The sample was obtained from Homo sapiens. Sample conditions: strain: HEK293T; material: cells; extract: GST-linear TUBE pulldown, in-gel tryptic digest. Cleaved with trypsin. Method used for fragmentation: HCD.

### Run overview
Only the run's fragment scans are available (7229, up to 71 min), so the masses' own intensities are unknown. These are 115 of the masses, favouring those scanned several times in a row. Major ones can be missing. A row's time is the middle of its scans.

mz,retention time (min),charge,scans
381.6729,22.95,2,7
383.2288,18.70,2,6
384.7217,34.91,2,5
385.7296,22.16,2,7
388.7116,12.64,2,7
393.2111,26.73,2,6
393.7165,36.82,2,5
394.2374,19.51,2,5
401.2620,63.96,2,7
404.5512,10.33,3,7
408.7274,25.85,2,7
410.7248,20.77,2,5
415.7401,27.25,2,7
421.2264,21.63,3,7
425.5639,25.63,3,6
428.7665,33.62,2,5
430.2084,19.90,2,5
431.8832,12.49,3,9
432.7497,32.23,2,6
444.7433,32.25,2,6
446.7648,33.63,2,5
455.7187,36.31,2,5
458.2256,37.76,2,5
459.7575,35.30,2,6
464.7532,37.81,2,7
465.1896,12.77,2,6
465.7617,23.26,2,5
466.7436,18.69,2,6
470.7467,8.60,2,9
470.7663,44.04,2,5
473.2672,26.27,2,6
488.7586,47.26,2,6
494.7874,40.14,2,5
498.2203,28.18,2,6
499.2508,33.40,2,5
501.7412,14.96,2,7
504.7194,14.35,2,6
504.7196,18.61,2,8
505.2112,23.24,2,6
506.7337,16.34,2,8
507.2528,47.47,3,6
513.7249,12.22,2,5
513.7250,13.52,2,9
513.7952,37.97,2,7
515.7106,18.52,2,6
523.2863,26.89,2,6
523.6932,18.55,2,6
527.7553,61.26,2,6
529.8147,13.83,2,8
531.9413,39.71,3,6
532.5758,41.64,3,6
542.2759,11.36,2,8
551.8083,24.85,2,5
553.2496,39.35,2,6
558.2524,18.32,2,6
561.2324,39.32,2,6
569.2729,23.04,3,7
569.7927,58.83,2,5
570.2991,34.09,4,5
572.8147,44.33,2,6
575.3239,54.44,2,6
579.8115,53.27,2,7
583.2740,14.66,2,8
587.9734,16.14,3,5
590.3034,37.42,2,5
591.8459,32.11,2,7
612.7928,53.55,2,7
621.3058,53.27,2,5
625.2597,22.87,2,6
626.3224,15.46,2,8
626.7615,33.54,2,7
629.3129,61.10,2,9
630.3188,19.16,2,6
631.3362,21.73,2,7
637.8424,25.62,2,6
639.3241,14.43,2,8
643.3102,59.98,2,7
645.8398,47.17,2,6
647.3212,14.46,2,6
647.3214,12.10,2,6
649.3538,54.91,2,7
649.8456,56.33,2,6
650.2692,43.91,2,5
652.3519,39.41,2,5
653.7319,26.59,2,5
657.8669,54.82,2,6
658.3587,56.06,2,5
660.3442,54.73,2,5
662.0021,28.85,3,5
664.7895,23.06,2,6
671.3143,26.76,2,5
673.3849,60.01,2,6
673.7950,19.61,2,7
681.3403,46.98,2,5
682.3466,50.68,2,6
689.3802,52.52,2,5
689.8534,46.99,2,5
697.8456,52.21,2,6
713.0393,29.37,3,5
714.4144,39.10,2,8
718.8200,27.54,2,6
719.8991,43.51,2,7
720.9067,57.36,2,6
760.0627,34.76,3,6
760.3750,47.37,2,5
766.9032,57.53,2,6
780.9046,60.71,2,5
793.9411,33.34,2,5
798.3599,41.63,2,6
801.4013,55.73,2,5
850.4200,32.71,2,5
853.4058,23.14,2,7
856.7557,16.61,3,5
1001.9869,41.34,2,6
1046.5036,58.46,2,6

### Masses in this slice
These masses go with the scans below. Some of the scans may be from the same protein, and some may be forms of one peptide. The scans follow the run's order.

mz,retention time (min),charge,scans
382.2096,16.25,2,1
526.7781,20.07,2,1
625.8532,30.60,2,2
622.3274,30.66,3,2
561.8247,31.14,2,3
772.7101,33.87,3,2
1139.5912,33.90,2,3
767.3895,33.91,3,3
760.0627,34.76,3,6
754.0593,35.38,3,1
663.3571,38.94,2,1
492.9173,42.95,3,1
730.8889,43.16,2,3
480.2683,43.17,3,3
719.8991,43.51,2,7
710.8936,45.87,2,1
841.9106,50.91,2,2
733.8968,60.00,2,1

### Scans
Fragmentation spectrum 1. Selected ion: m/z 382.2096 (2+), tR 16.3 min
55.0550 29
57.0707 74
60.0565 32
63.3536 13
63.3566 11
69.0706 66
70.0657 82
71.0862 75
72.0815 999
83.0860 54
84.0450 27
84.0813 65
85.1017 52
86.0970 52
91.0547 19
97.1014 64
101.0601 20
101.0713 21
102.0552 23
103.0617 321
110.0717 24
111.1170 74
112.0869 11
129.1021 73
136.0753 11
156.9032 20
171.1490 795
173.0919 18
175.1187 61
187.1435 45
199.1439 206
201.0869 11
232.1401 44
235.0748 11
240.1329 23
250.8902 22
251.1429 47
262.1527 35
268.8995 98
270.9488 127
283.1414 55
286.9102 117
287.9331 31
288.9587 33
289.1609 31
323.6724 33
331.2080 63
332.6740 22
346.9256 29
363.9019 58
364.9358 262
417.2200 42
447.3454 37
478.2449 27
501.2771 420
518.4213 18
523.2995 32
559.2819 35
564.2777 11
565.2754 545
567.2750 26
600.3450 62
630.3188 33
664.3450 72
Possible peptides:
  VVSM(ox)VGR (0.99)
Source protein: DNA polymerase delta catalytic subunit (POLD1, P28340)
Ion assignments: 175.1187 is y1 | 232.1401 is y2 | 331.2080 is y3 | 478.2449 is y4 | 565.2754 is y5 | 283.1414 is y5(2+) | 664.3450 is y6 | 332.6740 is y6(2+) | 199.1439 is b2 | 501.2771 is y5-CH4SO | 251.1429 is y5-CH4SO(2+) | 600.3450 is y6-CH4SO | 323.6724 is y6-H2O(2+) | 171.1490 is a2 | 235.0748 is internal-SM(ox) | 72.0815 is immonium V | 112.0869 is immonium R-NH3

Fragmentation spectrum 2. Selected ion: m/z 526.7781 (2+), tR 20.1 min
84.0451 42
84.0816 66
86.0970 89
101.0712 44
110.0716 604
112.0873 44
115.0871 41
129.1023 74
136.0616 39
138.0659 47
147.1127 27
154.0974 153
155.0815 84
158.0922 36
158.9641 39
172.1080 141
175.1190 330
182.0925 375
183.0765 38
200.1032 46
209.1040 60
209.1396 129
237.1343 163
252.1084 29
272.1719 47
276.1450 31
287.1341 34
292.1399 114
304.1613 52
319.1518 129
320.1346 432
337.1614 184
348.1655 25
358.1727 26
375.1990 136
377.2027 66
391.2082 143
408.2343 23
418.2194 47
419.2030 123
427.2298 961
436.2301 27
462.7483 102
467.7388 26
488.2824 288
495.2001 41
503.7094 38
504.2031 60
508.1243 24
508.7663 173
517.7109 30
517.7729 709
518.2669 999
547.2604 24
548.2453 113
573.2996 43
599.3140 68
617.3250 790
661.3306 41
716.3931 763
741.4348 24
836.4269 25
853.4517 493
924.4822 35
Possible peptides:
  QAHVELAER (0.99)
Source protein: DNA polymerase delta catalytic subunit (POLD1, P28340)
Ion assignments: 175.1190 is y1 | 304.1613 is y2 | 375.1990 is y3 | 488.2824 is y4 | 617.3250 is y5 | 716.3931 is y6 | 853.4517 is y7 | 427.2298 is y7(2+) | 924.4822 is y8 | 462.7483 is y8(2+) | 200.1032 is b2 | 337.1614 is b3 | 436.2301 is b4 | 158.0922 is y1-NH3 | 287.1341 is y2-NH3 | 358.1727 is y3-NH3 | 599.3140 is y5-H2O | 836.4269 is y7-NH3 | 182.0925 is b2-H2O | 183.0765 is b2-NH3 | 319.1518 is b3-H2O | 320.1346 is b3-NH3 | 418.2194 is b4-H2O | 419.2030 is b4-NH3 | 547.2604 is b5-H2O | 548.2453 is b5-NH3 | 661.3306 is b6-NH3 | 101.0712 is a1 | 172.1080 is a2 | 408.2343 is a4 | 517.7729 is parent-H2O(2+) | 518.2669 is parent-NH3(2+) | 209.1040 is internal-AH | 209.1396 is internal-HV-CO | 237.1343 is internal-HV | 84.0451 is immonium E-H2O | 86.0970 is immonium L/I | 110.0716 is immonium H | 112.0873 is immonium R-NH3

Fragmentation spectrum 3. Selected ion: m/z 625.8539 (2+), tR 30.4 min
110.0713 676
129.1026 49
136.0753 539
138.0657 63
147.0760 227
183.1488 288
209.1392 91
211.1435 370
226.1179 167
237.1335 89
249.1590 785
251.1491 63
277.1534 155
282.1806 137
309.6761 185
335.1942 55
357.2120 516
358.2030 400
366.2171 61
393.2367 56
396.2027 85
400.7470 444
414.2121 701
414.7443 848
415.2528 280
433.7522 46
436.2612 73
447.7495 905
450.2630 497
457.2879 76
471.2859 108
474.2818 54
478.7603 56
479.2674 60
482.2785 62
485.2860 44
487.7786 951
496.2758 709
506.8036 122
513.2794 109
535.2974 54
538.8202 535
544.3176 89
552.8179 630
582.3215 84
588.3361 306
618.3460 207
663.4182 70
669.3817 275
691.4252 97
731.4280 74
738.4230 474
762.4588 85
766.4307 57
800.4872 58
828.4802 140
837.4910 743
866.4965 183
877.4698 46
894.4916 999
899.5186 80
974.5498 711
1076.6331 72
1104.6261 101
Possible peptides:
  YLHVRPQPLAG (0.99)
Source protein: E3 ubiquitin-protein ligase RNF31 (RNF31, Q96EP0)
Ion assignments: 147.0760 is y2 | 357.2120 is y4 | 582.3215 is y6 | 738.4230 is y7 | 837.4910 is y8 | 974.5498 is y9 | 487.7786 is y9(2+) | 544.3176 is y10(2+) | 277.1534 is b2 | 414.2121 is b3 | 513.2794 is b4 | 669.3817 is b5 | 335.1942 is b5(2+) | 766.4307 is b6 | 894.4916 is b7 | 447.7495 is b7(2+) | 496.2758 is b8(2+) | 1104.6261 is b9 | 552.8179 is b9(2+) | 588.3361 is b10(2+) | 479.2674 is y9-NH3(2+) | 396.2027 is b3-H2O | 877.4698 is b7-NH3 | 249.1590 is a2 | 485.2860 is a4 | 866.4965 is a7 | 1076.6331 is a9 | 183.1488 is internal-PL-CO | 209.1392 is internal-HV-CO | 211.1435 is internal-PL | 226.1179 is internal-PQ | 237.1335 is internal-HV | 251.1491 is internal-LH | 282.1806 is internal-PLA | 393.2367 is internal-HVR | 110.0713 is immonium H | 136.0753 is immonium Y

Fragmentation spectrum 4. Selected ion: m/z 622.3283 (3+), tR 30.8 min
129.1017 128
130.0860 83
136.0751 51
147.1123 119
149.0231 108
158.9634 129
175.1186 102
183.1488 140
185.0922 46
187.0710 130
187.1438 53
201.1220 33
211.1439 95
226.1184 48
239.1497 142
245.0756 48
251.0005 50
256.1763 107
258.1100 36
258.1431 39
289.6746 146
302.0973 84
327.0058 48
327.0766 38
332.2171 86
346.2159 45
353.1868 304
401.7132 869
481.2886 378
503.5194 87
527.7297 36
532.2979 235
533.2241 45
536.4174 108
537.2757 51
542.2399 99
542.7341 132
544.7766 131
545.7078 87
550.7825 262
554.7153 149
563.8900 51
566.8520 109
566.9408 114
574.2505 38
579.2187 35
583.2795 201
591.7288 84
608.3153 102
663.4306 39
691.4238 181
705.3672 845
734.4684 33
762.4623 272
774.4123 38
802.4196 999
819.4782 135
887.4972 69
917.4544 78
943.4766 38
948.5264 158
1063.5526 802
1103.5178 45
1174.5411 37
Possible peptides:
  VRPQPLAGEDPPAYQAR (0.99)
Source protein: E3 ubiquitin-protein ligase RNF31 (RNF31, Q96EP0)
Ion assignments: 175.1186 is y1 | 537.2757 is y4 | 608.3153 is y5 | 705.3672 is y6 | 353.1868 is y6(2+) | 802.4196 is y7 | 401.7132 is y7(2+) | 917.4544 is y8 | 1103.5178 is y10 | 1174.5411 is y11 | 256.1763 is b2 | 481.2886 is b4 | 289.6746 is b5(2+) | 691.4238 is b6 | 346.2159 is b6(2+) | 762.4623 is b7 | 819.4782 is b8 | 948.5264 is b9 | 1063.5526 is b10 | 239.1497 is b2-NH3 | 663.4306 is a6 | 734.4684 is a7 | 183.1488 is internal-PL-CO | 187.0710 is internal-GE | 211.1439 is internal-PL | 226.1184 is internal-PQ | 245.0756 is internal-ED | 258.1100 is internal-AGE | 302.0973 is internal-GED | 136.0751 is immonium Y

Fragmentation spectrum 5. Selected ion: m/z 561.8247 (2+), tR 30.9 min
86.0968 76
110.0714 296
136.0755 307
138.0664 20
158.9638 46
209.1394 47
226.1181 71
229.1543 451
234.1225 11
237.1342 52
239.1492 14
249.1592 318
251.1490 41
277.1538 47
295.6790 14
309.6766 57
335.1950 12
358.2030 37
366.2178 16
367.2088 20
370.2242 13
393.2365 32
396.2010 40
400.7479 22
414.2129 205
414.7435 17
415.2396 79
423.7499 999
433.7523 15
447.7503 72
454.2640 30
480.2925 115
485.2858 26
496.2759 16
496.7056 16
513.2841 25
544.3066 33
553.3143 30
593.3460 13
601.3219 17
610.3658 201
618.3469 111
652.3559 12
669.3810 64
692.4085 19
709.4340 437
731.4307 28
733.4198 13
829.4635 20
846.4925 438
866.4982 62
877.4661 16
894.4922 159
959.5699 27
Compared with scan 3, the neutral mass is about 128.06 Da lighter. Shared peaks include that scan's b2, b3, b4, b5, b5(2+), b7, b7(2+) and b8(2+). Moved by the same mass: scan 3's y4 to 229.1543 (y2 here), y6 to 454.2640 (y4 here), y7 to 610.3658 (y5 here), y8 to 709.4340 (y6 here), y9 to 846.4925 (y7 here).
Possible peptides:
  YLHVRPQPL (0.99)
Source protein: E3 ubiquitin-protein ligase RNF31 (RNF31, Q96EP0)
Ion assignments: 229.1543 is y2 | 454.2640 is y4 | 610.3658 is y5 | 709.4340 is y6 | 846.4925 is y7 | 423.7499 is y7(2+) | 959.5699 is y8 | 480.2925 is y8(2+) | 277.1538 is b2 | 414.2129 is b3 | 513.2841 is b4 | 669.3810 is b5 | 335.1950 is b5(2+) | 894.4922 is b7 | 447.7503 is b7(2+) | 496.2759 is b8(2+) | 692.4085 is y6-NH3 | 829.4635 is y7-NH3 | 415.2396 is y7-NH3(2+) | 396.2010 is b3-H2O | 652.3559 is b5-NH3 | 877.4661 is b7-NH3 | 249.1592 is a2 | 485.2858 is a4 | 866.4982 is a7 | 553.3143 is parent-NH3(2+) | 209.1394 is internal-HV-CO | 226.1181 is internal-PQ | 237.1342 is internal-HV | 251.1490 is internal-LH | 393.2365 is internal-HVR | 86.0968 is immonium L/I | 110.0714 is immonium H | 136.0755 is immonium Y

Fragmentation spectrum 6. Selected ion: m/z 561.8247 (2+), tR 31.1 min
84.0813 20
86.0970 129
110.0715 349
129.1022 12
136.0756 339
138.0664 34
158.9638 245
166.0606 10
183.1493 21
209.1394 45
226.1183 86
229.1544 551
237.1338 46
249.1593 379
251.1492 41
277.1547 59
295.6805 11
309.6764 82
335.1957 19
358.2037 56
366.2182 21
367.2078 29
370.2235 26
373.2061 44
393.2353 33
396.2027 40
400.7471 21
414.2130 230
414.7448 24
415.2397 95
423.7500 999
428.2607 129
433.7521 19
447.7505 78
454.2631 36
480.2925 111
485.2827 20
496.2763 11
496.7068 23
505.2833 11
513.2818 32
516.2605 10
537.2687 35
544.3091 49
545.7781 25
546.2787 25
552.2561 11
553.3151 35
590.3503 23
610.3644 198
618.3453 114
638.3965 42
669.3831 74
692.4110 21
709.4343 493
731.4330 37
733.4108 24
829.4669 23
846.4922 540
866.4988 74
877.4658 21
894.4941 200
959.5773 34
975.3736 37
Same precursor as scan 5 and at about the same time. Shared peaks include that scan's y2, y4, y5, y6, y7, y7(2+), y8 and y8(2+).
Possible peptides:
  YLHVRPQPL (0.99)
Source protein: E3 ubiquitin-protein ligase RNF31 (RNF31, Q96EP0)
Ion assignments: 229.1544 is y2 | 454.2631 is y4 | 610.3644 is y5 | 709.4343 is y6 | 846.4922 is y7 | 423.7500 is y7(2+) | 959.5773 is y8 | 480.2925 is y8(2+) | 277.1547 is b2 | 414.2130 is b3 | 513.2818 is b4 | 669.3831 is b5 | 335.1957 is b5(2+) | 894.4941 is b7 | 447.7505 is b7(2+) | 496.2763 is b8(2+) | 692.4110 is y6-NH3 | 829.4669 is y7-NH3 | 415.2397 is y7-NH3(2+) | 396.2027 is b3-H2O | 877.4658 is b7-NH3 | 249.1593 is a2 | 485.2827 is a4 | 866.4988 is a7 | 553.3151 is parent-NH3(2+) | 209.1394 is internal-HV-CO | 226.1183 is internal-PQ | 237.1338 is internal-HV | 251.1492 is internal-LH | 393.2353 is internal-HVR | 86.0970 is immonium L/I | 110.0715 is immonium H | 136.0756 is immonium Y

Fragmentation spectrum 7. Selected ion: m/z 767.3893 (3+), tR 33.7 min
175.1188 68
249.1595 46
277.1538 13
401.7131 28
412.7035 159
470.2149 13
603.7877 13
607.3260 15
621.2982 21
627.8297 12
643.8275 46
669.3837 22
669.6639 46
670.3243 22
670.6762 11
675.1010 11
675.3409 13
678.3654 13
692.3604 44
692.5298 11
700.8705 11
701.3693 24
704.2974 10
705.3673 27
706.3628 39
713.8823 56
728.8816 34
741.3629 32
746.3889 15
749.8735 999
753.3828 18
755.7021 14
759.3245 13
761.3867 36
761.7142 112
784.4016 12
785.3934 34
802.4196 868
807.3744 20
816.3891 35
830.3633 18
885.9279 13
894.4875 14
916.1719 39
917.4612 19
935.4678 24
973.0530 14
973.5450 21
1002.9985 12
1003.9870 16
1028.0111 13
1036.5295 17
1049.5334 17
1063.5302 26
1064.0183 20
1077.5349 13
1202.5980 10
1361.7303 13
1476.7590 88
Possible peptides:
  YLHVRPQPLAGEDPPAYQAR plus a sodium ion in place of a proton (+21.982 Da), site not determined (0.40)
Source protein: E3 ubiquitin-protein ligase RNF31 (RNF31, Q96EP0), if the peptide is right
Ion assignments: 175.1188 is y1 | 705.3673 is y6 | 802.4196 is y7 | 401.7131 is y7(2+) | 816.3891 is y15(2+) | 675.3409 is y18(3+) | 277.1538 is b2 | 669.3837 is b5 | 894.4875 is b7 | 692.3604 is b12(2+) | 749.8735 is b13(2+) | 1028.0111 is b18(2+) | 1063.5302 is b19(2+) | 785.3934 is y7-NH3 | 885.9279 is y16-NH3(2+) | 935.4678 is y17-NH3(2+) | 1003.9870 is y18-NH3(2+) | 973.5450 is b8-H2O | 741.3629 is b13-NH3(2+) | 249.1595 is a2 | 761.3867 is parent-H2O(3+) | 761.7142 is parent-NH3(3+)

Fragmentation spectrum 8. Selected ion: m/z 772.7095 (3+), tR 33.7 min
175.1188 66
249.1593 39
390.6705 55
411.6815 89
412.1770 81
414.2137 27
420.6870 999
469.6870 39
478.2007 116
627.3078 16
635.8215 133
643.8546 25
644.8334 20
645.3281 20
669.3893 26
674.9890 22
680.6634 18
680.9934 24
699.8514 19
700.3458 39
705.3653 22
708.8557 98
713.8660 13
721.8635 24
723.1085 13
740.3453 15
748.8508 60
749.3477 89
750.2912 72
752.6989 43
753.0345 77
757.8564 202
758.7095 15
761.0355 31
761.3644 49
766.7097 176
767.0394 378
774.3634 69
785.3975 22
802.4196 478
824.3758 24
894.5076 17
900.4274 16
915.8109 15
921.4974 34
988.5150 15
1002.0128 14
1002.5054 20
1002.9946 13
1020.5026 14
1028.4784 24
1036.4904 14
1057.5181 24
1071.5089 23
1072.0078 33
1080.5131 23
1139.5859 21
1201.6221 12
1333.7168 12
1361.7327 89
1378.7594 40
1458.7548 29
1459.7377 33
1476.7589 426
Possible peptides:
  YLHVRPQPLAGEDPPAYQAR, carrying a calcium ion in place of two protons (+37.947 Da) at an undetermined site (0.40)
Source protein: E3 ubiquitin-protein ligase RNF31 (RNF31, Q96EP0), if the peptide is right
Ion assignments: 175.1188 is y1 | 705.3653 is y6 | 802.4196 is y7 | 478.2007 is y8(2+) | 824.3758 is y15(2+) | 680.6634 is y18(3+) | 414.2137 is b3 | 669.3893 is b5 | 1361.7327 is b12 | 757.8564 is b13(2+) | 1071.5089 is b19(2+) | 785.3975 is y7-NH3 | 469.6870 is y8-NH3(2+) | 748.8508 is b13-H2O(2+) | 749.3477 is b13-NH3(2+) | 249.1593 is a2 | 766.7097 is parent-H2O(3+) | 767.0394 is parent-NH3(3+) | 680.9934 is y18(3+)+i | 1072.0078 is b19(2+)+i

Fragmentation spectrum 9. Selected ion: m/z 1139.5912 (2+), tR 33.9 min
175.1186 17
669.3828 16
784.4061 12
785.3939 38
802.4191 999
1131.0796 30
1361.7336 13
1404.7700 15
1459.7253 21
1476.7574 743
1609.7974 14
Compared with scan 4, this peptide measures about 413.20 Da heavier. Shared peaks include scan 4's y1 and y7. Shifted by that mass: that scan's b2 to 669.3828 (b5 here), b9 to 1361.7336 (b12 here), b10 to 1476.7574 (b13 here).
Possible peptides:
  YLHVRPQPLAGEDPPAYQAR (0.60)
Source protein: E3 ubiquitin-protein ligase RNF31 (RNF31, Q96EP0), if the peptide is right
Ion assignments: 175.1186 is y1 | 802.4191 is y7 | 1609.7974 is y15 | 669.3828 is b5 | 1361.7336 is b12 | 1476.7574 is b13 | 785.3939 is y7-NH3 | 1459.7253 is b13-NH3 | 1131.0796 is parent-NH3(2+)

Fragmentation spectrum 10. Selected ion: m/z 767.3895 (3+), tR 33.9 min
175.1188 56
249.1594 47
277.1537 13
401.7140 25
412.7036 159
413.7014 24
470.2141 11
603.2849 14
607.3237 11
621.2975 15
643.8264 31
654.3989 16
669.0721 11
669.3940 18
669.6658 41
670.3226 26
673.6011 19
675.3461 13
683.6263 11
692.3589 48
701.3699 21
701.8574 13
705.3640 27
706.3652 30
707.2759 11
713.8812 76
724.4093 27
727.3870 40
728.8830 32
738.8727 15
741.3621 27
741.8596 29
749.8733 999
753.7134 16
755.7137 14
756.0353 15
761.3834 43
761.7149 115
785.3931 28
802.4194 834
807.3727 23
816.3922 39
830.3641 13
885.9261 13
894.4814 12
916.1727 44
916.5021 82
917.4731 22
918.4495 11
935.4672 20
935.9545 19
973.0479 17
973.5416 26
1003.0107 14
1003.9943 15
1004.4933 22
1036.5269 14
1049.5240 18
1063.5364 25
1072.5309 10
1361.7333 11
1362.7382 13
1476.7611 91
Possible peptides:
  YLHVRPQPLAGEDPPAYQAR with a sodium ion in place of a proton (+21.982 Da) (unlocalised) (0.40)
Source protein: E3 ubiquitin-protein ligase RNF31 (RNF31, Q96EP0), if the peptide is right
Ion assignments: 175.1188 is y1 | 705.3640 is y6 | 802.4194 is y7 | 401.7140 is y7(2+) | 470.2141 is y8(2+) | 816.3922 is y15(2+) | 277.1537 is b2 | 894.4814 is b7 | 1361.7333 is b12 | 749.8733 is b13(2+) | 1063.5364 is b19(2+) | 785.3931 is y7-NH3 | 885.9261 is y16-NH3(2+) | 935.4672 is y17-NH3(2+) | 1003.9943 is y18-NH3(2+) | 973.5416 is b8-H2O | 741.3621 is b13-NH3(2+) | 249.1594 is a2 | 761.3834 is parent-H2O(3+) | 761.7149 is parent-NH3(3+) | 741.8596 is b13-NH3(2+)+i | 1004.4933 is y18-NH3(2+)+i | 1362.7382 is b12+i

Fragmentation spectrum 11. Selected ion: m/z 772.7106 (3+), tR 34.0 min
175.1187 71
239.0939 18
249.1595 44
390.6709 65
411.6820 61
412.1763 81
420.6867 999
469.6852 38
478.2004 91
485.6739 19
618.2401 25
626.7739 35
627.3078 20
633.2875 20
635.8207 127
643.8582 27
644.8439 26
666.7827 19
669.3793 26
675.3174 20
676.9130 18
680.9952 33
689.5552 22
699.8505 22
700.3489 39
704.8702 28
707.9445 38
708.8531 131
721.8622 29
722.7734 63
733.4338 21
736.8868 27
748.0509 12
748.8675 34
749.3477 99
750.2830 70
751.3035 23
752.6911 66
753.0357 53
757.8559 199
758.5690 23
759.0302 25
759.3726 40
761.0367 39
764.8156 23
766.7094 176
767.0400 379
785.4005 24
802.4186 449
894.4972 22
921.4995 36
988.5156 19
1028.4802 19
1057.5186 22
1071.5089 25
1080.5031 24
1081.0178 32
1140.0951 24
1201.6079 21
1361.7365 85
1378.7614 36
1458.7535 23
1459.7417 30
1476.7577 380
Possible peptides:
  YLHVRPQPLAGEDPPAYQAR and a calcium ion in place of two protons (+37.947 Da), position not fixed by the fragments (0.40)
Source protein: E3 ubiquitin-protein ligase RNF31 (RNF31, Q96EP0), if the peptide is right
Ion assignments: 175.1187 is y1 | 802.4186 is y7 | 478.2004 is y8(2+) | 669.3793 is b5 | 894.4972 is b7 | 1361.7365 is b12 | 757.8559 is b13(2+) | 1071.5089 is b19(2+) | 785.4005 is y7-NH3 | 469.6852 is y8-NH3(2+) | 749.3477 is b13-NH3(2+) | 249.1595 is a2 | 766.7094 is parent-H2O(3+) | 767.0400 is parent-NH3(3+)

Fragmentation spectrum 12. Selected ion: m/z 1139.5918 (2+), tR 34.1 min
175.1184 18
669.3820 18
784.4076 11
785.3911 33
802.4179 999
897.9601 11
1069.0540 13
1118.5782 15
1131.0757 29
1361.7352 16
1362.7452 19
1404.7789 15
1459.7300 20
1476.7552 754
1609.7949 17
Compared with scan 4, the neutral mass is about 413.21 Da heavier. Shared peaks include scan 4's y1 and y7. Moved by the same mass: scan 4's b2 to 669.3820 (b5 here), b9 to 1361.7352 (b12 here), b10 to 1476.7552 (b13 here).
Possible peptides:
  YLHVRPQPLAGEDPPAYQAR (0.60)
Source protein: E3 ubiquitin-protein ligase RNF31 (RNF31, Q96EP0), if the peptide is right
Ion assignments: 175.1184 is y1 | 802.4179 is y7 | 1609.7949 is y15 | 669.3820 is b5 | 1361.7352 is b12 | 1476.7552 is b13 | 785.3911 is y7-NH3 | 1459.7300 is b13-NH3 | 1131.0757 is parent-NH3(2+) | 1362.7452 is b12+i

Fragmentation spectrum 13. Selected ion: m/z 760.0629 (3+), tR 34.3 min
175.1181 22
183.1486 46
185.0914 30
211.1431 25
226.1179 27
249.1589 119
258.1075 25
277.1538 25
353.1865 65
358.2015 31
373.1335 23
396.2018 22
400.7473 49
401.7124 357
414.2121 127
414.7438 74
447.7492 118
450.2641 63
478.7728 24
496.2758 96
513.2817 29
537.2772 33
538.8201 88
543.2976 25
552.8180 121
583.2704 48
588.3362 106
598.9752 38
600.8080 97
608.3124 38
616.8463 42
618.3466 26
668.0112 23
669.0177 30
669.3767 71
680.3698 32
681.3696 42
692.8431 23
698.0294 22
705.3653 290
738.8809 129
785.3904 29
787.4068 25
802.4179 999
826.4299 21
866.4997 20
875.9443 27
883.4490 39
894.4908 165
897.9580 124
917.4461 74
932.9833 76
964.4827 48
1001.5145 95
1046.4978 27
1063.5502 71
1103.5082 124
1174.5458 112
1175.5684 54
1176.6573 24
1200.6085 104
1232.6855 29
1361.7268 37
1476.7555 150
Relative to scan 4, this peptide measures about 413.20 Da heavier. Recurring here: that scan's y5, y6, y6(2+), y7, y7(2+), y8, y10 and y11. Shifted by that mass, divided by the ion's charge: scan 4's b2 to 669.3767 (b5 here), b4 to 894.4908 (b7 here), b5(2+) to 496.2758 (b8(2+) here), b6(2+) to 552.8180 (b9(2+) here), b8 to 1232.6855 (b11 here).
Possible peptides:
  YLHVRPQPLAGEDPPAYQAR (0.99)
Source protein: E3 ubiquitin-protein ligase RNF31 (RNF31, Q96EP0)
Ion assignments: 175.1181 is y1 | 537.2772 is y4 | 608.3124 is y5 | 705.3653 is y6 | 353.1865 is y6(2+) | 802.4179 is y7 | 401.7124 is y7(2+) | 917.4461 is y8 | 1103.5082 is y10 | 1174.5458 is y11 | 692.8431 is y13(2+) | 883.4490 is y16(2+) | 932.9833 is y17(2+) | 1001.5145 is y18(2+) | 668.0112 is y18(3+) | 277.1538 is b2 | 414.2121 is b3 | 513.2817 is b4 | 669.3767 is b5 | 894.4908 is b7 | 447.7492 is b7(2+) | 496.2758 is b8(2+) | 552.8180 is b9(2+) | 588.3362 is b10(2+) | 1232.6855 is b11 | 616.8463 is b11(2+) | 1361.7268 is b12 | 681.3696 is b12(2+) | 1476.7555 is b13 | 738.8809 is b13(2+) | 787.4068 is b14(2+) | 785.3904 is y7-NH3 | 396.2018 is b3-H2O | 249.1589 is a2 | 866.4997 is a7 | 183.1486 is internal-PL-CO | 211.1431 is internal-PL | 226.1179 is internal-PQ | 258.1075 is internal-AGE | 373.1335 is internal-AGED | 583.2704 is internal-PLAGED

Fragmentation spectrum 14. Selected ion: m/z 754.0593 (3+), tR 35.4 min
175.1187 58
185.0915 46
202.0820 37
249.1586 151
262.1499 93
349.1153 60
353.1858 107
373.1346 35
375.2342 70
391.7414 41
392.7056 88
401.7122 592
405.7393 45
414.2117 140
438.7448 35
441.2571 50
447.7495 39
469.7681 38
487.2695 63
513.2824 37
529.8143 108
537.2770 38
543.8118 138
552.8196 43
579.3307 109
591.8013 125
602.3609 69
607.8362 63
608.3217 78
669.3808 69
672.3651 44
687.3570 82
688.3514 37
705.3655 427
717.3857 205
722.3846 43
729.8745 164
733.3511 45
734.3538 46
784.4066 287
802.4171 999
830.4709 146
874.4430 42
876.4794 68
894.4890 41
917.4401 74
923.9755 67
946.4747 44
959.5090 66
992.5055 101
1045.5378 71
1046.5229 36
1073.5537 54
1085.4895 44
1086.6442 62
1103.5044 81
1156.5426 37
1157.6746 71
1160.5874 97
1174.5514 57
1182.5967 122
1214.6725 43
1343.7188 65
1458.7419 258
Possible peptides: no peptide assigned

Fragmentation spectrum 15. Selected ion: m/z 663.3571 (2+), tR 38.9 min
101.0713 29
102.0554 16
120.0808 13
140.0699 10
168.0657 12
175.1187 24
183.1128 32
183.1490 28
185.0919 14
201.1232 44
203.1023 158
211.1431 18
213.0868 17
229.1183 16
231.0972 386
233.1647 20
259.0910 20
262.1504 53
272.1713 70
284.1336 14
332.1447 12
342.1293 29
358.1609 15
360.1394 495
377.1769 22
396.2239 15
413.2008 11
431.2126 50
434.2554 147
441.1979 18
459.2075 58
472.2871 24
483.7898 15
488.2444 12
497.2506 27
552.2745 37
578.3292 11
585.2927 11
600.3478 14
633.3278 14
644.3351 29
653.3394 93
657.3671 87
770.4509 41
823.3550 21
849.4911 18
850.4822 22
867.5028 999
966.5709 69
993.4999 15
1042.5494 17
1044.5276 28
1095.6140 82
Possible peptides:
  TEEVPLGQSIPR (0.99)
Source protein: E3 ubiquitin-protein ligase RNF31 (RNF31, Q96EP0)
Ion assignments: 175.1187 is y1 | 272.1713 is y2 | 472.2871 is y4 | 600.3478 is y5 | 657.3671 is y6 | 770.4509 is y7 | 867.5028 is y8 | 434.2554 is y8(2+) | 966.5709 is y9 | 483.7898 is y9(2+) | 1095.6140 is y10 | 231.0972 is b2 | 360.1394 is b3 | 459.2075 is b4 | 849.4911 is y8-H2O | 850.4822 is y8-NH3 | 213.0868 is b2-H2O | 342.1293 is b3-H2O | 441.1979 is b4-H2O | 203.1023 is a2 | 332.1447 is a3 | 431.2126 is a4 | 183.1128 is internal-SI-H2O | 183.1490 is internal-PL-CO | 201.1232 is internal-SI | 211.1431 is internal-PL | 229.1183 is internal-EV | 259.0910 is internal-EE | 358.1609 is internal-EEV | 396.2239 is internal-PLGQ | 101.0713 is immonium Q | 102.0554 is immonium E

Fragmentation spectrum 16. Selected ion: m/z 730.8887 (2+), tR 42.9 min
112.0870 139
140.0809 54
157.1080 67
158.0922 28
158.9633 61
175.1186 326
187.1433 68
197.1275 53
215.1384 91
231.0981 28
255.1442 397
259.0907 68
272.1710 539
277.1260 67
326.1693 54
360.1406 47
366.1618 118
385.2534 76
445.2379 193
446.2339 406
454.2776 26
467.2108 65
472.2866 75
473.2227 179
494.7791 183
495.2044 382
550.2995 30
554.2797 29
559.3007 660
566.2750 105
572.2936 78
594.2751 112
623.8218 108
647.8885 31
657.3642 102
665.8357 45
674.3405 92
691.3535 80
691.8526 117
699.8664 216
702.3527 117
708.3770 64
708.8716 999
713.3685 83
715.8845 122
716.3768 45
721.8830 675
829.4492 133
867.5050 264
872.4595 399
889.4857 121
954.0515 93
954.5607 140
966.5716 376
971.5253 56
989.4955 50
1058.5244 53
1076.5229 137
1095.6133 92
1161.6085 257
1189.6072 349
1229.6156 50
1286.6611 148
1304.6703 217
Against scan 15, this peptide measures about 135.06 Da heavier. Recurring here: scan 15's y1, y2, y4, y6, y8, y9 and y10. Shifted by that mass: that scan's b2 to 366.1618 (b3 here), b3 to 495.2044 (b4 here), b4 to 594.2751 (b5 here).
Possible peptides:
  LTEEVPLGQSIPR + a sodium ion in place of a proton (+21.982 Da) (site open) (0.90)
Source protein: E3 ubiquitin-protein ligase RNF31 (RNF31, Q96EP0)
Ion assignments: 175.1186 is y1 | 272.1710 is y2 | 385.2534 is y3 | 472.2866 is y4 | 657.3642 is y6 | 867.5050 is y8 | 966.5716 is y9 | 1095.6133 is y10 | 623.8218 is y11(2+) | 674.3405 is y12(2+) | 215.1384 is b2 | 366.1618 is b3 | 495.2044 is b4 | 594.2751 is b5 | 989.4955 is b9 | 1076.5229 is b10 | 1189.6072 is b11 | 1286.6611 is b12 | 157.1080 is y1-H2O | 158.0922 is y1-NH3 | 255.1442 is y2-NH3 | 454.2776 is y4-H2O | 1229.6156 is y11-NH3 | 665.8357 is y12-NH3(2+) | 197.1275 is b2-H2O | 1058.5244 is b10-H2O | 187.1433 is a2 | 467.2108 is a4 | 566.2750 is a5 | 1161.6085 is a11 | 721.8830 is parent-H2O(2+) | 326.1693 is internal-EVP | 112.0870 is immonium R-NH3

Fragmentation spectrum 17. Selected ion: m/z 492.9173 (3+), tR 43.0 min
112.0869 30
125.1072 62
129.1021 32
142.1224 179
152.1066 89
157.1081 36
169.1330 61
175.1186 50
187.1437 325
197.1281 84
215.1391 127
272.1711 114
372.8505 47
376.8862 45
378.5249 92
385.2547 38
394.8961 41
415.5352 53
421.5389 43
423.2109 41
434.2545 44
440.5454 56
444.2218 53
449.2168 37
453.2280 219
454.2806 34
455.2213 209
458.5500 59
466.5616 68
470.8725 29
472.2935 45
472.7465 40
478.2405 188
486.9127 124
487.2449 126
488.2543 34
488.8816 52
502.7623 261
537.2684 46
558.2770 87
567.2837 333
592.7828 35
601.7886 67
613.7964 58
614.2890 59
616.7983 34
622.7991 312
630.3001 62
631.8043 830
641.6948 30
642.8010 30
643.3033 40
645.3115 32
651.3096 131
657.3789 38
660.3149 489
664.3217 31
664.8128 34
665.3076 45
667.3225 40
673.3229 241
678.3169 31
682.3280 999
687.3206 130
Compared with scan 16, the neutral mass is about 15.97 Da heavier. Recurring here: scan 16's b2, y1, y2 and y3. Shifted by that mass, divided by the ion's charge: that scan's y11(2+) to 631.8043, y12(2+) to 682.3280.
Possible peptides:
  LTEEVPLGQSIPR and a calcium ion in place of two protons (+37.947 Da), position not fixed by the fragments (0.90)
Source protein: E3 ubiquitin-protein ligase RNF31 (RNF31, Q96EP0)
Ion assignments: 175.1186 is y1 | 272.1711 is y2 | 385.2547 is y3 | 434.2545 is y8(2+) | 567.2837 is y10(2+) | 378.5249 is y10(3+) | 631.8043 is y11(2+) | 421.5389 is y11(3+) | 682.3280 is y12(2+) | 455.2213 is y12(3+) | 215.1391 is b2 | 157.1081 is y1-H2O | 454.2806 is y4-H2O | 558.2770 is y10-H2O(2+) | 622.7991 is y11-H2O(2+) | 673.3229 is y12-H2O(2+) | 197.1281 is b2-H2O | 187.1437 is a2 | 486.9127 is parent-H2O(3+) | 487.2449 is parent-NH3(3+) | 112.0869 is immonium R-NH3

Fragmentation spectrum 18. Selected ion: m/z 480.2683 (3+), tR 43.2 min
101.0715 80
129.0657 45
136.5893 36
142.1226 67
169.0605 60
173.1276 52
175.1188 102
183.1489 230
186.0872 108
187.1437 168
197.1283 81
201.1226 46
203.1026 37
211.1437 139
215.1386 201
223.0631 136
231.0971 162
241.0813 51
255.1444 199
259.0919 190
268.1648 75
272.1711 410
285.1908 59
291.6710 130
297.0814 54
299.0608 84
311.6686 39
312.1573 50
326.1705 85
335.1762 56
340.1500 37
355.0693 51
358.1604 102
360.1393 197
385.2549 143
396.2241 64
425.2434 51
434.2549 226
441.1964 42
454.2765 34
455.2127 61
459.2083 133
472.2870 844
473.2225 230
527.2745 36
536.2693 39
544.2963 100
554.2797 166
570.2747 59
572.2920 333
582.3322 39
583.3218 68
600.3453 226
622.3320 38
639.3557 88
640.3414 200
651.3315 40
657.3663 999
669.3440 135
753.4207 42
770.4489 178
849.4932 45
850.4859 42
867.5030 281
Compared with scan 16, this peptide measures about 21.98 Da lighter. Recurring here: that scan's b2, y1, y2, y3, y4, y6 and y8. Shifted by that mass: that scan's b4 to 473.2225, b5 to 572.2920.
Possible peptides:
  LTEEVPLGQSIPR (0.99)
Source protein: E3 ubiquitin-protein ligase RNF31 (RNF31, Q96EP0)
Ion assignments: 175.1188 is y1 | 272.1711 is y2 | 136.5893 is y2(2+) | 385.2549 is y3 | 472.2870 is y4 | 600.3453 is y5 | 657.3663 is y6 | 770.4489 is y7 | 867.5030 is y8 | 434.2549 is y8(2+) | 215.1386 is b2 | 473.2225 is b4 | 572.2920 is b5 | 669.3440 is b6 | 255.1444 is y2-NH3 | 454.2765 is y4-H2O | 582.3322 is y5-H2O | 583.3218 is y5-NH3 | 291.6710 is y5-H2O(2+) | 639.3557 is y6-H2O | 640.3414 is y6-NH3 | 753.4207 is y7-NH3 | 849.4932 is y8-H2O | 197.1283 is b2-H2O | 326.1705 is b3-H2O | 455.2127 is b4-H2O | 554.2797 is b5-H2O | 651.3315 is b6-H2O | 187.1437 is a2 | 544.2963 is a5 | 173.1276 is internal-SI-CO | 183.1489 is internal-PL-CO | 186.0872 is internal-GQ | 201.1226 is internal-SI | 203.1026 is internal-TE-CO | 211.1437 is internal-PL | 231.0971 is internal-TE | 241.0813 is internal-EE-H2O | 259.0919 is internal-EE | 268.1648 is internal-PLG | 340.1500 is internal-EEV-H2O | 358.1604 is internal-EEV | 360.1393 is internal-TEE | 396.2241 is internal-PLGQ | 459.2083 is internal-TEEV | 101.0715 is immonium Q

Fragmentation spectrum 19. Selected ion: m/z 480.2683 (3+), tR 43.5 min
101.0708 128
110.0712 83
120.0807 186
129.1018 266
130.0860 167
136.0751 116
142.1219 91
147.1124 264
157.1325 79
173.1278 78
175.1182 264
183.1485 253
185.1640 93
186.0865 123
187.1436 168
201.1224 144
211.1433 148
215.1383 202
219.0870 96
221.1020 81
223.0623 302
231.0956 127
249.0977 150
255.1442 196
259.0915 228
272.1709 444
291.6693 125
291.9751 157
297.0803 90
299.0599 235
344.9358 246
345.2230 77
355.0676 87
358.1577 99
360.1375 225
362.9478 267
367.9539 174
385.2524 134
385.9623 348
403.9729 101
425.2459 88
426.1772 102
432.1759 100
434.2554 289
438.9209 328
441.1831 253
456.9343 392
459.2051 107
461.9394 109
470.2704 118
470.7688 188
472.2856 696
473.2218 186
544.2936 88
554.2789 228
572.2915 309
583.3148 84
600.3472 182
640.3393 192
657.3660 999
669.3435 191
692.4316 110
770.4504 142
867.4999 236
The same precursor as scan 18 and at about the same time. Recurring here: that scan's y2, y3, y4, y5, y6, y7, y8 and y8(2+).
Possible peptides:
  LTEEVPLGQSIPR (0.99)
Source protein: E3 ubiquitin-protein ligase RNF31 (RNF31, Q96EP0)
Ion assignments: 175.1182 is y1 | 272.1709 is y2 | 385.2524 is y3 | 472.2856 is y4 | 600.3472 is y5 | 657.3660 is y6 | 770.4504 is y7 | 867.4999 is y8 | 434.2554 is y8(2+) | 215.1383 is b2 | 473.2218 is b4 | 572.2915 is b5 | 669.3435 is b6 | 255.1442 is y2-NH3 | 583.3148 is y5-NH3 | 291.6693 is y5-H2O(2+) | 640.3393 is y6-NH3 | 425.2459 is y8-H2O(2+) | 554.2789 is b5-H2O | 187.1436 is a2 | 544.2936 is a5 | 173.1278 is internal-SI-CO | 183.1485 is internal-PL-CO | 186.0865 is internal-GQ | 201.1224 is internal-SI | 211.1433 is internal-PL | 231.0956 is internal-TE | 259.0915 is internal-EE | 358.1577 is internal-EEV | 360.1375 is internal-TEE | 459.2051 is internal-TEEV | 101.0708 is immonium Q

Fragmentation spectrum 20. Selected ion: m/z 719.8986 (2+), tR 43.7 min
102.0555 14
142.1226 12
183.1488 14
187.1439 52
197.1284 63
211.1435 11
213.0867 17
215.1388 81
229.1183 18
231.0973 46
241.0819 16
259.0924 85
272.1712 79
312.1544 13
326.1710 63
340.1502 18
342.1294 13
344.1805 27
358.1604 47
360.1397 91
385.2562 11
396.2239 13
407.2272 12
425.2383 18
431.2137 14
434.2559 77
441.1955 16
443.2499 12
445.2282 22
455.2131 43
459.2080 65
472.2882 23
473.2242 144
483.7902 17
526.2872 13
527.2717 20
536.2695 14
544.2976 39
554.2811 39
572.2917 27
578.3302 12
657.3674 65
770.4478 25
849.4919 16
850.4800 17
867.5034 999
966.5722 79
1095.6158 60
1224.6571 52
Same neutral mass as scan 18, in a different charge state. Shared peaks include that scan's b5, y2, y3, y4, y6, y7, y8 and y8(2+).
Possible peptides:
  LTEEVPLGQSIPR (0.99)
Source protein: E3 ubiquitin-protein ligase RNF31 (RNF31, Q96EP0)
Ion assignments: 272.1712 is y2 | 385.2562 is y3 | 472.2882 is y4 | 657.3674 is y6 | 770.4478 is y7 | 867.5034 is y8 | 434.2559 is y8(2+) | 966.5722 is y9 | 483.7902 is y9(2+) | 1095.6158 is y10 | 1224.6571 is y11 | 215.1388 is b2 | 344.1805 is b3 | 473.2242 is b4 | 572.2917 is b5 | 849.4919 is y8-H2O | 850.4800 is y8-NH3 | 197.1284 is b2-H2O | 326.1710 is b3-H2O | 455.2131 is b4-H2O | 554.2811 is b5-H2O | 187.1439 is a2 | 445.2282 is a4 | 544.2976 is a5 | 183.1488 is internal-PL-CO | 211.1435 is internal-PL | 213.0867 is internal-TE-H2O | 229.1183 is internal-EV | 231.0973 is internal-TE | 241.0819 is internal-EE-H2O | 259.0924 is internal-EE | 340.1502 is internal-EEV-H2O | 342.1294 is internal-TEE-H2O | 358.1604 is internal-EEV | 360.1397 is internal-TEE | 396.2239 is internal-PLGQ | 459.2080 is internal-TEEV | 102.0555 is immonium E

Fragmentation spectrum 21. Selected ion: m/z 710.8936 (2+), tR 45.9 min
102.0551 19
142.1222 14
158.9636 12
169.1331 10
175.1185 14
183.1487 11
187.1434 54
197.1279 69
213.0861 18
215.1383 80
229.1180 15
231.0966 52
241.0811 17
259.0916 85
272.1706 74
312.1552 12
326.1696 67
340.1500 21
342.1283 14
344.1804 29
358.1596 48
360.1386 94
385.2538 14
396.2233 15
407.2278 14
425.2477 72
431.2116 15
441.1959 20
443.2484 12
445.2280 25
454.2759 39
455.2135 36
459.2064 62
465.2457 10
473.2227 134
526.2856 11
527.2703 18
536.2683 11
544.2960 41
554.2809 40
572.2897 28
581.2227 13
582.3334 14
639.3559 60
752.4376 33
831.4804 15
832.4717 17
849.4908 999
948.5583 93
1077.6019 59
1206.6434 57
Against scan 20, the neutral mass is about 18.01 Da lighter. Shared peaks include scan 20's b2, b3, b4, b5, y2 and y3. Shifted by that mass, divided by the ion's charge: that scan's y4 to 454.2759, y6 to 639.3559, y7 to 752.4376, y8 to 849.4908, y8(2+) to 425.2477.
Possible peptides:
  LTEEVPLGQS(-h2o)IPR (0.90)
Source protein: E3 ubiquitin-protein ligase RNF31 (RNF31, Q96EP0)
Ion assignments: 175.1185 is y1 | 272.1706 is y2 | 385.2538 is y3 | 454.2759 is y4 | 582.3334 is y5 | 639.3559 is y6 | 752.4376 is y7 | 849.4908 is y8 | 425.2477 is y8(2+) | 948.5583 is y9 | 1077.6019 is y10 | 1206.6434 is y11 | 215.1383 is b2 | 344.1804 is b3 | 473.2227 is b4 | 572.2897 is b5 | 831.4804 is y8-H2O | 832.4717 is y8-NH3 | 197.1279 is b2-H2O | 326.1696 is b3-H2O | 455.2135 is b4-H2O | 554.2809 is b5-H2O | 187.1434 is a2 | 445.2280 is a4 | 544.2960 is a5 | 213.0861 is internal-TE-H2O | 229.1180 is internal-EV | 231.0966 is internal-TE | 241.0811 is internal-EE-H2O | 259.0916 is internal-EE | 340.1500 is internal-EEV-H2O | 342.1283 is internal-TEE-H2O | 358.1596 is internal-EEV | 360.1386 is internal-TEE | 396.2233 is internal-PLGQ | 459.2064 is internal-TEEV | 465.2457 is internal-PLGQS(-h2o) | 102.0551 is immonium E

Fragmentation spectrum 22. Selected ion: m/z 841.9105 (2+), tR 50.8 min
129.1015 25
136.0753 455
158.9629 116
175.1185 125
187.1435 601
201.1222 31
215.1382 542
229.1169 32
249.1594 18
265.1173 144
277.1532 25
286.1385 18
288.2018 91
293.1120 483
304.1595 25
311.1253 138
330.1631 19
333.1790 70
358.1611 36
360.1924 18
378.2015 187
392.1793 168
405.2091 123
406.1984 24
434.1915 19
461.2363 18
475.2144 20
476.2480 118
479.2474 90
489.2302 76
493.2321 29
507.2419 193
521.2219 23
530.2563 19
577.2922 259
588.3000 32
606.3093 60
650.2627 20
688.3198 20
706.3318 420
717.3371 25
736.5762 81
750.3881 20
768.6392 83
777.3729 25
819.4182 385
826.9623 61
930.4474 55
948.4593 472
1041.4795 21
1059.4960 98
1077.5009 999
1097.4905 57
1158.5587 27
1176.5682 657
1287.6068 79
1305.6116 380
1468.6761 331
Possible peptides:
  TLYEVEELETATER (0.99)
Source protein: E3 ubiquitin-protein ligase RNF31 (RNF31, Q96EP0)
Ion assignments: 175.1185 is y1 | 304.1595 is y2 | 405.2091 is y3 | 476.2480 is y4 | 577.2922 is y5 | 706.3318 is y6 | 819.4182 is y7 | 948.4593 is y8 | 1077.5009 is y9 | 1176.5682 is y10 | 1305.6116 is y11 | 1468.6761 is y12 | 215.1382 is b2 | 378.2015 is b3 | 507.2419 is b4 | 606.3093 is b5 | 688.3198 is y6-H2O | 930.4474 is y8-H2O | 1059.4960 is y9-H2O | 1158.5587 is y10-H2O | 1287.6068 is y11-H2O | 360.1924 is b3-H2O | 489.2302 is b4-H2O | 588.3000 is b5-H2O | 717.3371 is b6-H2O | 187.1435 is a2 | 479.2474 is a4 | 201.1222 is internal-EV-CO | 229.1169 is internal-EV | 249.1594 is internal-LY-CO | 265.1173 is internal-YE-CO | 277.1532 is internal-LY | 293.1120 is internal-YE | 358.1611 is internal-EVE | 392.1793 is internal-YEV | 406.1984 is internal-LYE | 521.2219 is internal-YEVE | 136.0753 is immonium Y

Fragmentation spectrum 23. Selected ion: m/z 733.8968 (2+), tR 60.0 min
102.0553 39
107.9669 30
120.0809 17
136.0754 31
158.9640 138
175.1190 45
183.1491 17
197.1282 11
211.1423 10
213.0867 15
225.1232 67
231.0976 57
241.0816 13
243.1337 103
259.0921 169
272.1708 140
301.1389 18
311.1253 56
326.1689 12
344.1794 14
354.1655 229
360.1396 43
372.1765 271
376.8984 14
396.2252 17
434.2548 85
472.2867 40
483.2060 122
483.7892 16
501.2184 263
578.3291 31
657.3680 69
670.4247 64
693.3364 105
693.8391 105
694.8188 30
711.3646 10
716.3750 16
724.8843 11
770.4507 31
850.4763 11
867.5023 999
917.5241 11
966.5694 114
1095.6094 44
Against scan 18, this peptide measures about 28.00 Da heavier. Shared peaks include that scan's y1, y2, y4, y6, y7, y8 and y8(2+). Shifted by that mass: scan 18's b2 to 243.1337, b4 to 501.2184.
Possible peptides:
  (fo)-LTEEVPLGQSIPR (0.60)
  LT(fo)EEVPLGQSIPR (0.30)
The peaks do not settle the modification site.
Source protein: E3 ubiquitin-protein ligase RNF31 (RNF31, Q96EP0)
Ion assignments (best match): 175.1190 is y1 | 272.1708 is y2 | 472.2867 is y4 | 657.3680 is y6 | 770.4507 is y7 | 867.5023 is y8 | 434.2548 is y8(2+) | 966.5694 is y9 | 483.7892 is y9(2+) | 1095.6094 is y10 | 243.1337 is b2 | 372.1765 is b3 | 501.2184 is b4 | 850.4763 is y8-NH3 | 225.1232 is b2-H2O | 354.1655 is b3-H2O | 483.2060 is b4-H2O | 344.1794 is a3 | 724.8843 is parent-H2O(2+) | 183.1491 is internal-PL-CO | 197.1282 is internal-VP | 211.1423 is internal-PL | 213.0867 is internal-TE-H2O | 231.0976 is internal-TE | 241.0816 is internal-EE-H2O | 259.0921 is internal-EE | 326.1689 is internal-EVP | 360.1396 is internal-TEE | 396.2252 is internal-PLGQ | 102.0553 is immonium E

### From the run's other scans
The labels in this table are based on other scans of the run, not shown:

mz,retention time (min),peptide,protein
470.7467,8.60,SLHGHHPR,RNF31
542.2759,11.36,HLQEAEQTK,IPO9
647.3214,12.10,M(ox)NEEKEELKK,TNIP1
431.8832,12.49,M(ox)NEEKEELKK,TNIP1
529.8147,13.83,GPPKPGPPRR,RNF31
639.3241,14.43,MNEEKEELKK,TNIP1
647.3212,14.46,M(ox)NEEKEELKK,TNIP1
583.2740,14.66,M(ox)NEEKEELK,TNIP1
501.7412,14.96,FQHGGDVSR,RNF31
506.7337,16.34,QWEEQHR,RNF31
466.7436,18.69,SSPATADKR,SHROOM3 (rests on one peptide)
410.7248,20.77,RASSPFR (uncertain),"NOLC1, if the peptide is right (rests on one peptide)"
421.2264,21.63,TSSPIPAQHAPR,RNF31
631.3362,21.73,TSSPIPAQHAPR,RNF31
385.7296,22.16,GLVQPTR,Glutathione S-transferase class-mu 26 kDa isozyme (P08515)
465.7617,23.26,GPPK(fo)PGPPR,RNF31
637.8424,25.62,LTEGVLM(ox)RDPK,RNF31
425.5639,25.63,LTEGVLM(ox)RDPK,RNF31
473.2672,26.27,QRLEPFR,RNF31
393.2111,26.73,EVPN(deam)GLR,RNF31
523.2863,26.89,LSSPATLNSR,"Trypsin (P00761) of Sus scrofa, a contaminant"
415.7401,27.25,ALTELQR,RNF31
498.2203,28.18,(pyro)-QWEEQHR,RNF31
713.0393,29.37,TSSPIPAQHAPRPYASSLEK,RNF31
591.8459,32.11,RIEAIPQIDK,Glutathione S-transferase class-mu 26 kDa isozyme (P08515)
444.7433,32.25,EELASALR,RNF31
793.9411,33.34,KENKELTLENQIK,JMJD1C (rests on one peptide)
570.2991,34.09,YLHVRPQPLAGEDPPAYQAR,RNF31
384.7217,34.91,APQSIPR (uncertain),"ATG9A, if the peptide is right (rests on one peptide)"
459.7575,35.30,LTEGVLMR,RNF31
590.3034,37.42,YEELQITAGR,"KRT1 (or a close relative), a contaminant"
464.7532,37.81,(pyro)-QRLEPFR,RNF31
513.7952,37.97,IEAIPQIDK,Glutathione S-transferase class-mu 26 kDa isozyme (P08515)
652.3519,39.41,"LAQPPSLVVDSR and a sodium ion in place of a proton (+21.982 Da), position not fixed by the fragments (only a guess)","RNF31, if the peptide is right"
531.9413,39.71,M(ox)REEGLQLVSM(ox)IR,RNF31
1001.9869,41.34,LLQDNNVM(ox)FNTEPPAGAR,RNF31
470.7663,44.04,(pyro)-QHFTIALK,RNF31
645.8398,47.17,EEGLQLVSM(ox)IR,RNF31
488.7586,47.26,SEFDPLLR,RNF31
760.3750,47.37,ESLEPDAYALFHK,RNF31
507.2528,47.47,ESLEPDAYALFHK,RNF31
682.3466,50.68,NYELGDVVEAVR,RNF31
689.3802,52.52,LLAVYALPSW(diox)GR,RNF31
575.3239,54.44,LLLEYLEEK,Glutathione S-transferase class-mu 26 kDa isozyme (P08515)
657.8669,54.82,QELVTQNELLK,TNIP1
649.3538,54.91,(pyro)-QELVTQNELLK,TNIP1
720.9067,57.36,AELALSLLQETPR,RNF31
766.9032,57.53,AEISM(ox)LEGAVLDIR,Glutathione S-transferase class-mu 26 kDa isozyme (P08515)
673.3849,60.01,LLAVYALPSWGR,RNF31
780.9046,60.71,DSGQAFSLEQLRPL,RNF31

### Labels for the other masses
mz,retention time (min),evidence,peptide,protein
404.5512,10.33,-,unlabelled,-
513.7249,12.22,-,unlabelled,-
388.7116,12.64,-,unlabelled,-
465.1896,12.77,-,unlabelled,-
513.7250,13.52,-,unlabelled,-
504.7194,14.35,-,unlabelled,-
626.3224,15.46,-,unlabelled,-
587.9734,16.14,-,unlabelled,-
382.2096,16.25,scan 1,VVSM(ox)VGR,POLD1
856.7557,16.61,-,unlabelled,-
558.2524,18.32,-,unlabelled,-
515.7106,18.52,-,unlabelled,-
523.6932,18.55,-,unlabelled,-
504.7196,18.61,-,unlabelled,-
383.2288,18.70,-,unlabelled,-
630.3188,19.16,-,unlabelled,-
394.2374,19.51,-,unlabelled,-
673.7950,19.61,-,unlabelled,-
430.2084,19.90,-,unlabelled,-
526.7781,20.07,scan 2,QAHVELAER,POLD1
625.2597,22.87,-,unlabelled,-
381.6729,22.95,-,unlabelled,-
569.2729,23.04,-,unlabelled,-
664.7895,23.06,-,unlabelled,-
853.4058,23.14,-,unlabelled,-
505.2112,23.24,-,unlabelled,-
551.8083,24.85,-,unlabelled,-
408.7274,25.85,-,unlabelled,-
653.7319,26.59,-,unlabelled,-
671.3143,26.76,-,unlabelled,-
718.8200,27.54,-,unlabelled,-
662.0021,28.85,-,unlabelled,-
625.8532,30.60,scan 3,YLHVRPQPLAG,RNF31
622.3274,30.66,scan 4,VRPQPLAGEDPPAYQAR,RNF31
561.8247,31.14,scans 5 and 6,YLHVRPQPL,RNF31
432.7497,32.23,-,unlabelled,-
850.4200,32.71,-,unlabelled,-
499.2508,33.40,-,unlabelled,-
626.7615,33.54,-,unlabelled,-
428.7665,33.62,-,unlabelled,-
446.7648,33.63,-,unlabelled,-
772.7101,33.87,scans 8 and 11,YLHVRPQPLAGEDPPAYQAR with a calcium ion in place of two protons (+37.947 Da) (unlocalised) (only a guess),"RNF31, if the peptide is right"
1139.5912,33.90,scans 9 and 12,YLHVRPQPLAGEDPPAYQAR (uncertain),"RNF31, if the peptide is right"
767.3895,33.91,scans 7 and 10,"YLHVRPQPLAGEDPPAYQAR plus a sodium ion in place of a proton (+21.982 Da), site not determined (only a guess)","RNF31, if the peptide is right"
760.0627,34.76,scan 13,YLHVRPQPLAGEDPPAYQAR,RNF31
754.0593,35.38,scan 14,unlabelled,-
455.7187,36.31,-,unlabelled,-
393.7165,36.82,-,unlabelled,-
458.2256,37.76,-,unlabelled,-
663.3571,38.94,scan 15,TEEVPLGQSIPR,RNF31
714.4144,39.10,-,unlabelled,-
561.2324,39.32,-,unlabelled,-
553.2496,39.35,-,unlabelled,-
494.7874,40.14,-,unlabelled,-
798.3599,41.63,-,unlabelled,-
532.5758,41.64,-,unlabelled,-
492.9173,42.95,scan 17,"LTEEVPLGQSIPR and a calcium ion in place of two protons (+37.947 Da), position not fixed by the fragments",RNF31
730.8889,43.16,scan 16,"LTEEVPLGQSIPR and a sodium ion in place of a proton (+21.982 Da), position not fixed by the fragments",RNF31
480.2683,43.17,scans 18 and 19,LTEEVPLGQSIPR,RNF31
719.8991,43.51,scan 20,LTEEVPLGQSIPR,RNF31
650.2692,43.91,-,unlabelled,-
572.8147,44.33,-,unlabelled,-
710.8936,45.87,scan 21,LTEEVPLGQS(-h2o)IPR,RNF31
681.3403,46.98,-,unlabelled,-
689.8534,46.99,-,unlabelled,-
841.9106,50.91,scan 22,TLYEVEELETATER,RNF31
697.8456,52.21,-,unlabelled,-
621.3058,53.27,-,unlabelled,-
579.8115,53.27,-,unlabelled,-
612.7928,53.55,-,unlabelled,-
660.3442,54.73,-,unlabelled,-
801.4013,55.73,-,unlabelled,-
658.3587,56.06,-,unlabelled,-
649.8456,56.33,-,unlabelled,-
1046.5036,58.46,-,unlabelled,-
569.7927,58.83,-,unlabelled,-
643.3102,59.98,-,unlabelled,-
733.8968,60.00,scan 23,(fo)-LTEEVPLGQSIPR (site uncertain),RNF31
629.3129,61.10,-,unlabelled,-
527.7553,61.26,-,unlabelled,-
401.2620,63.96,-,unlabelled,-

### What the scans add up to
- Scans 1 and 2: 2 peptides of DNA polymerase delta catalytic subunit (POLD1, P28340). These scans cover residues 448-454 and 898-906 of its 1107 residues.
- Scans 3, 4, 5, 6, 13, 15, 16, 17, 18, 19, 20, 21, 22 and 23: 7 peptides of E3 ubiquitin-protein ligase RNF31 (RNF31, Q96EP0). These scans cover residues 1019-1052 and 1057-1069 of its 1072 residues. Scans 7, 8, 9, 10, 11 and 12 may belong here too.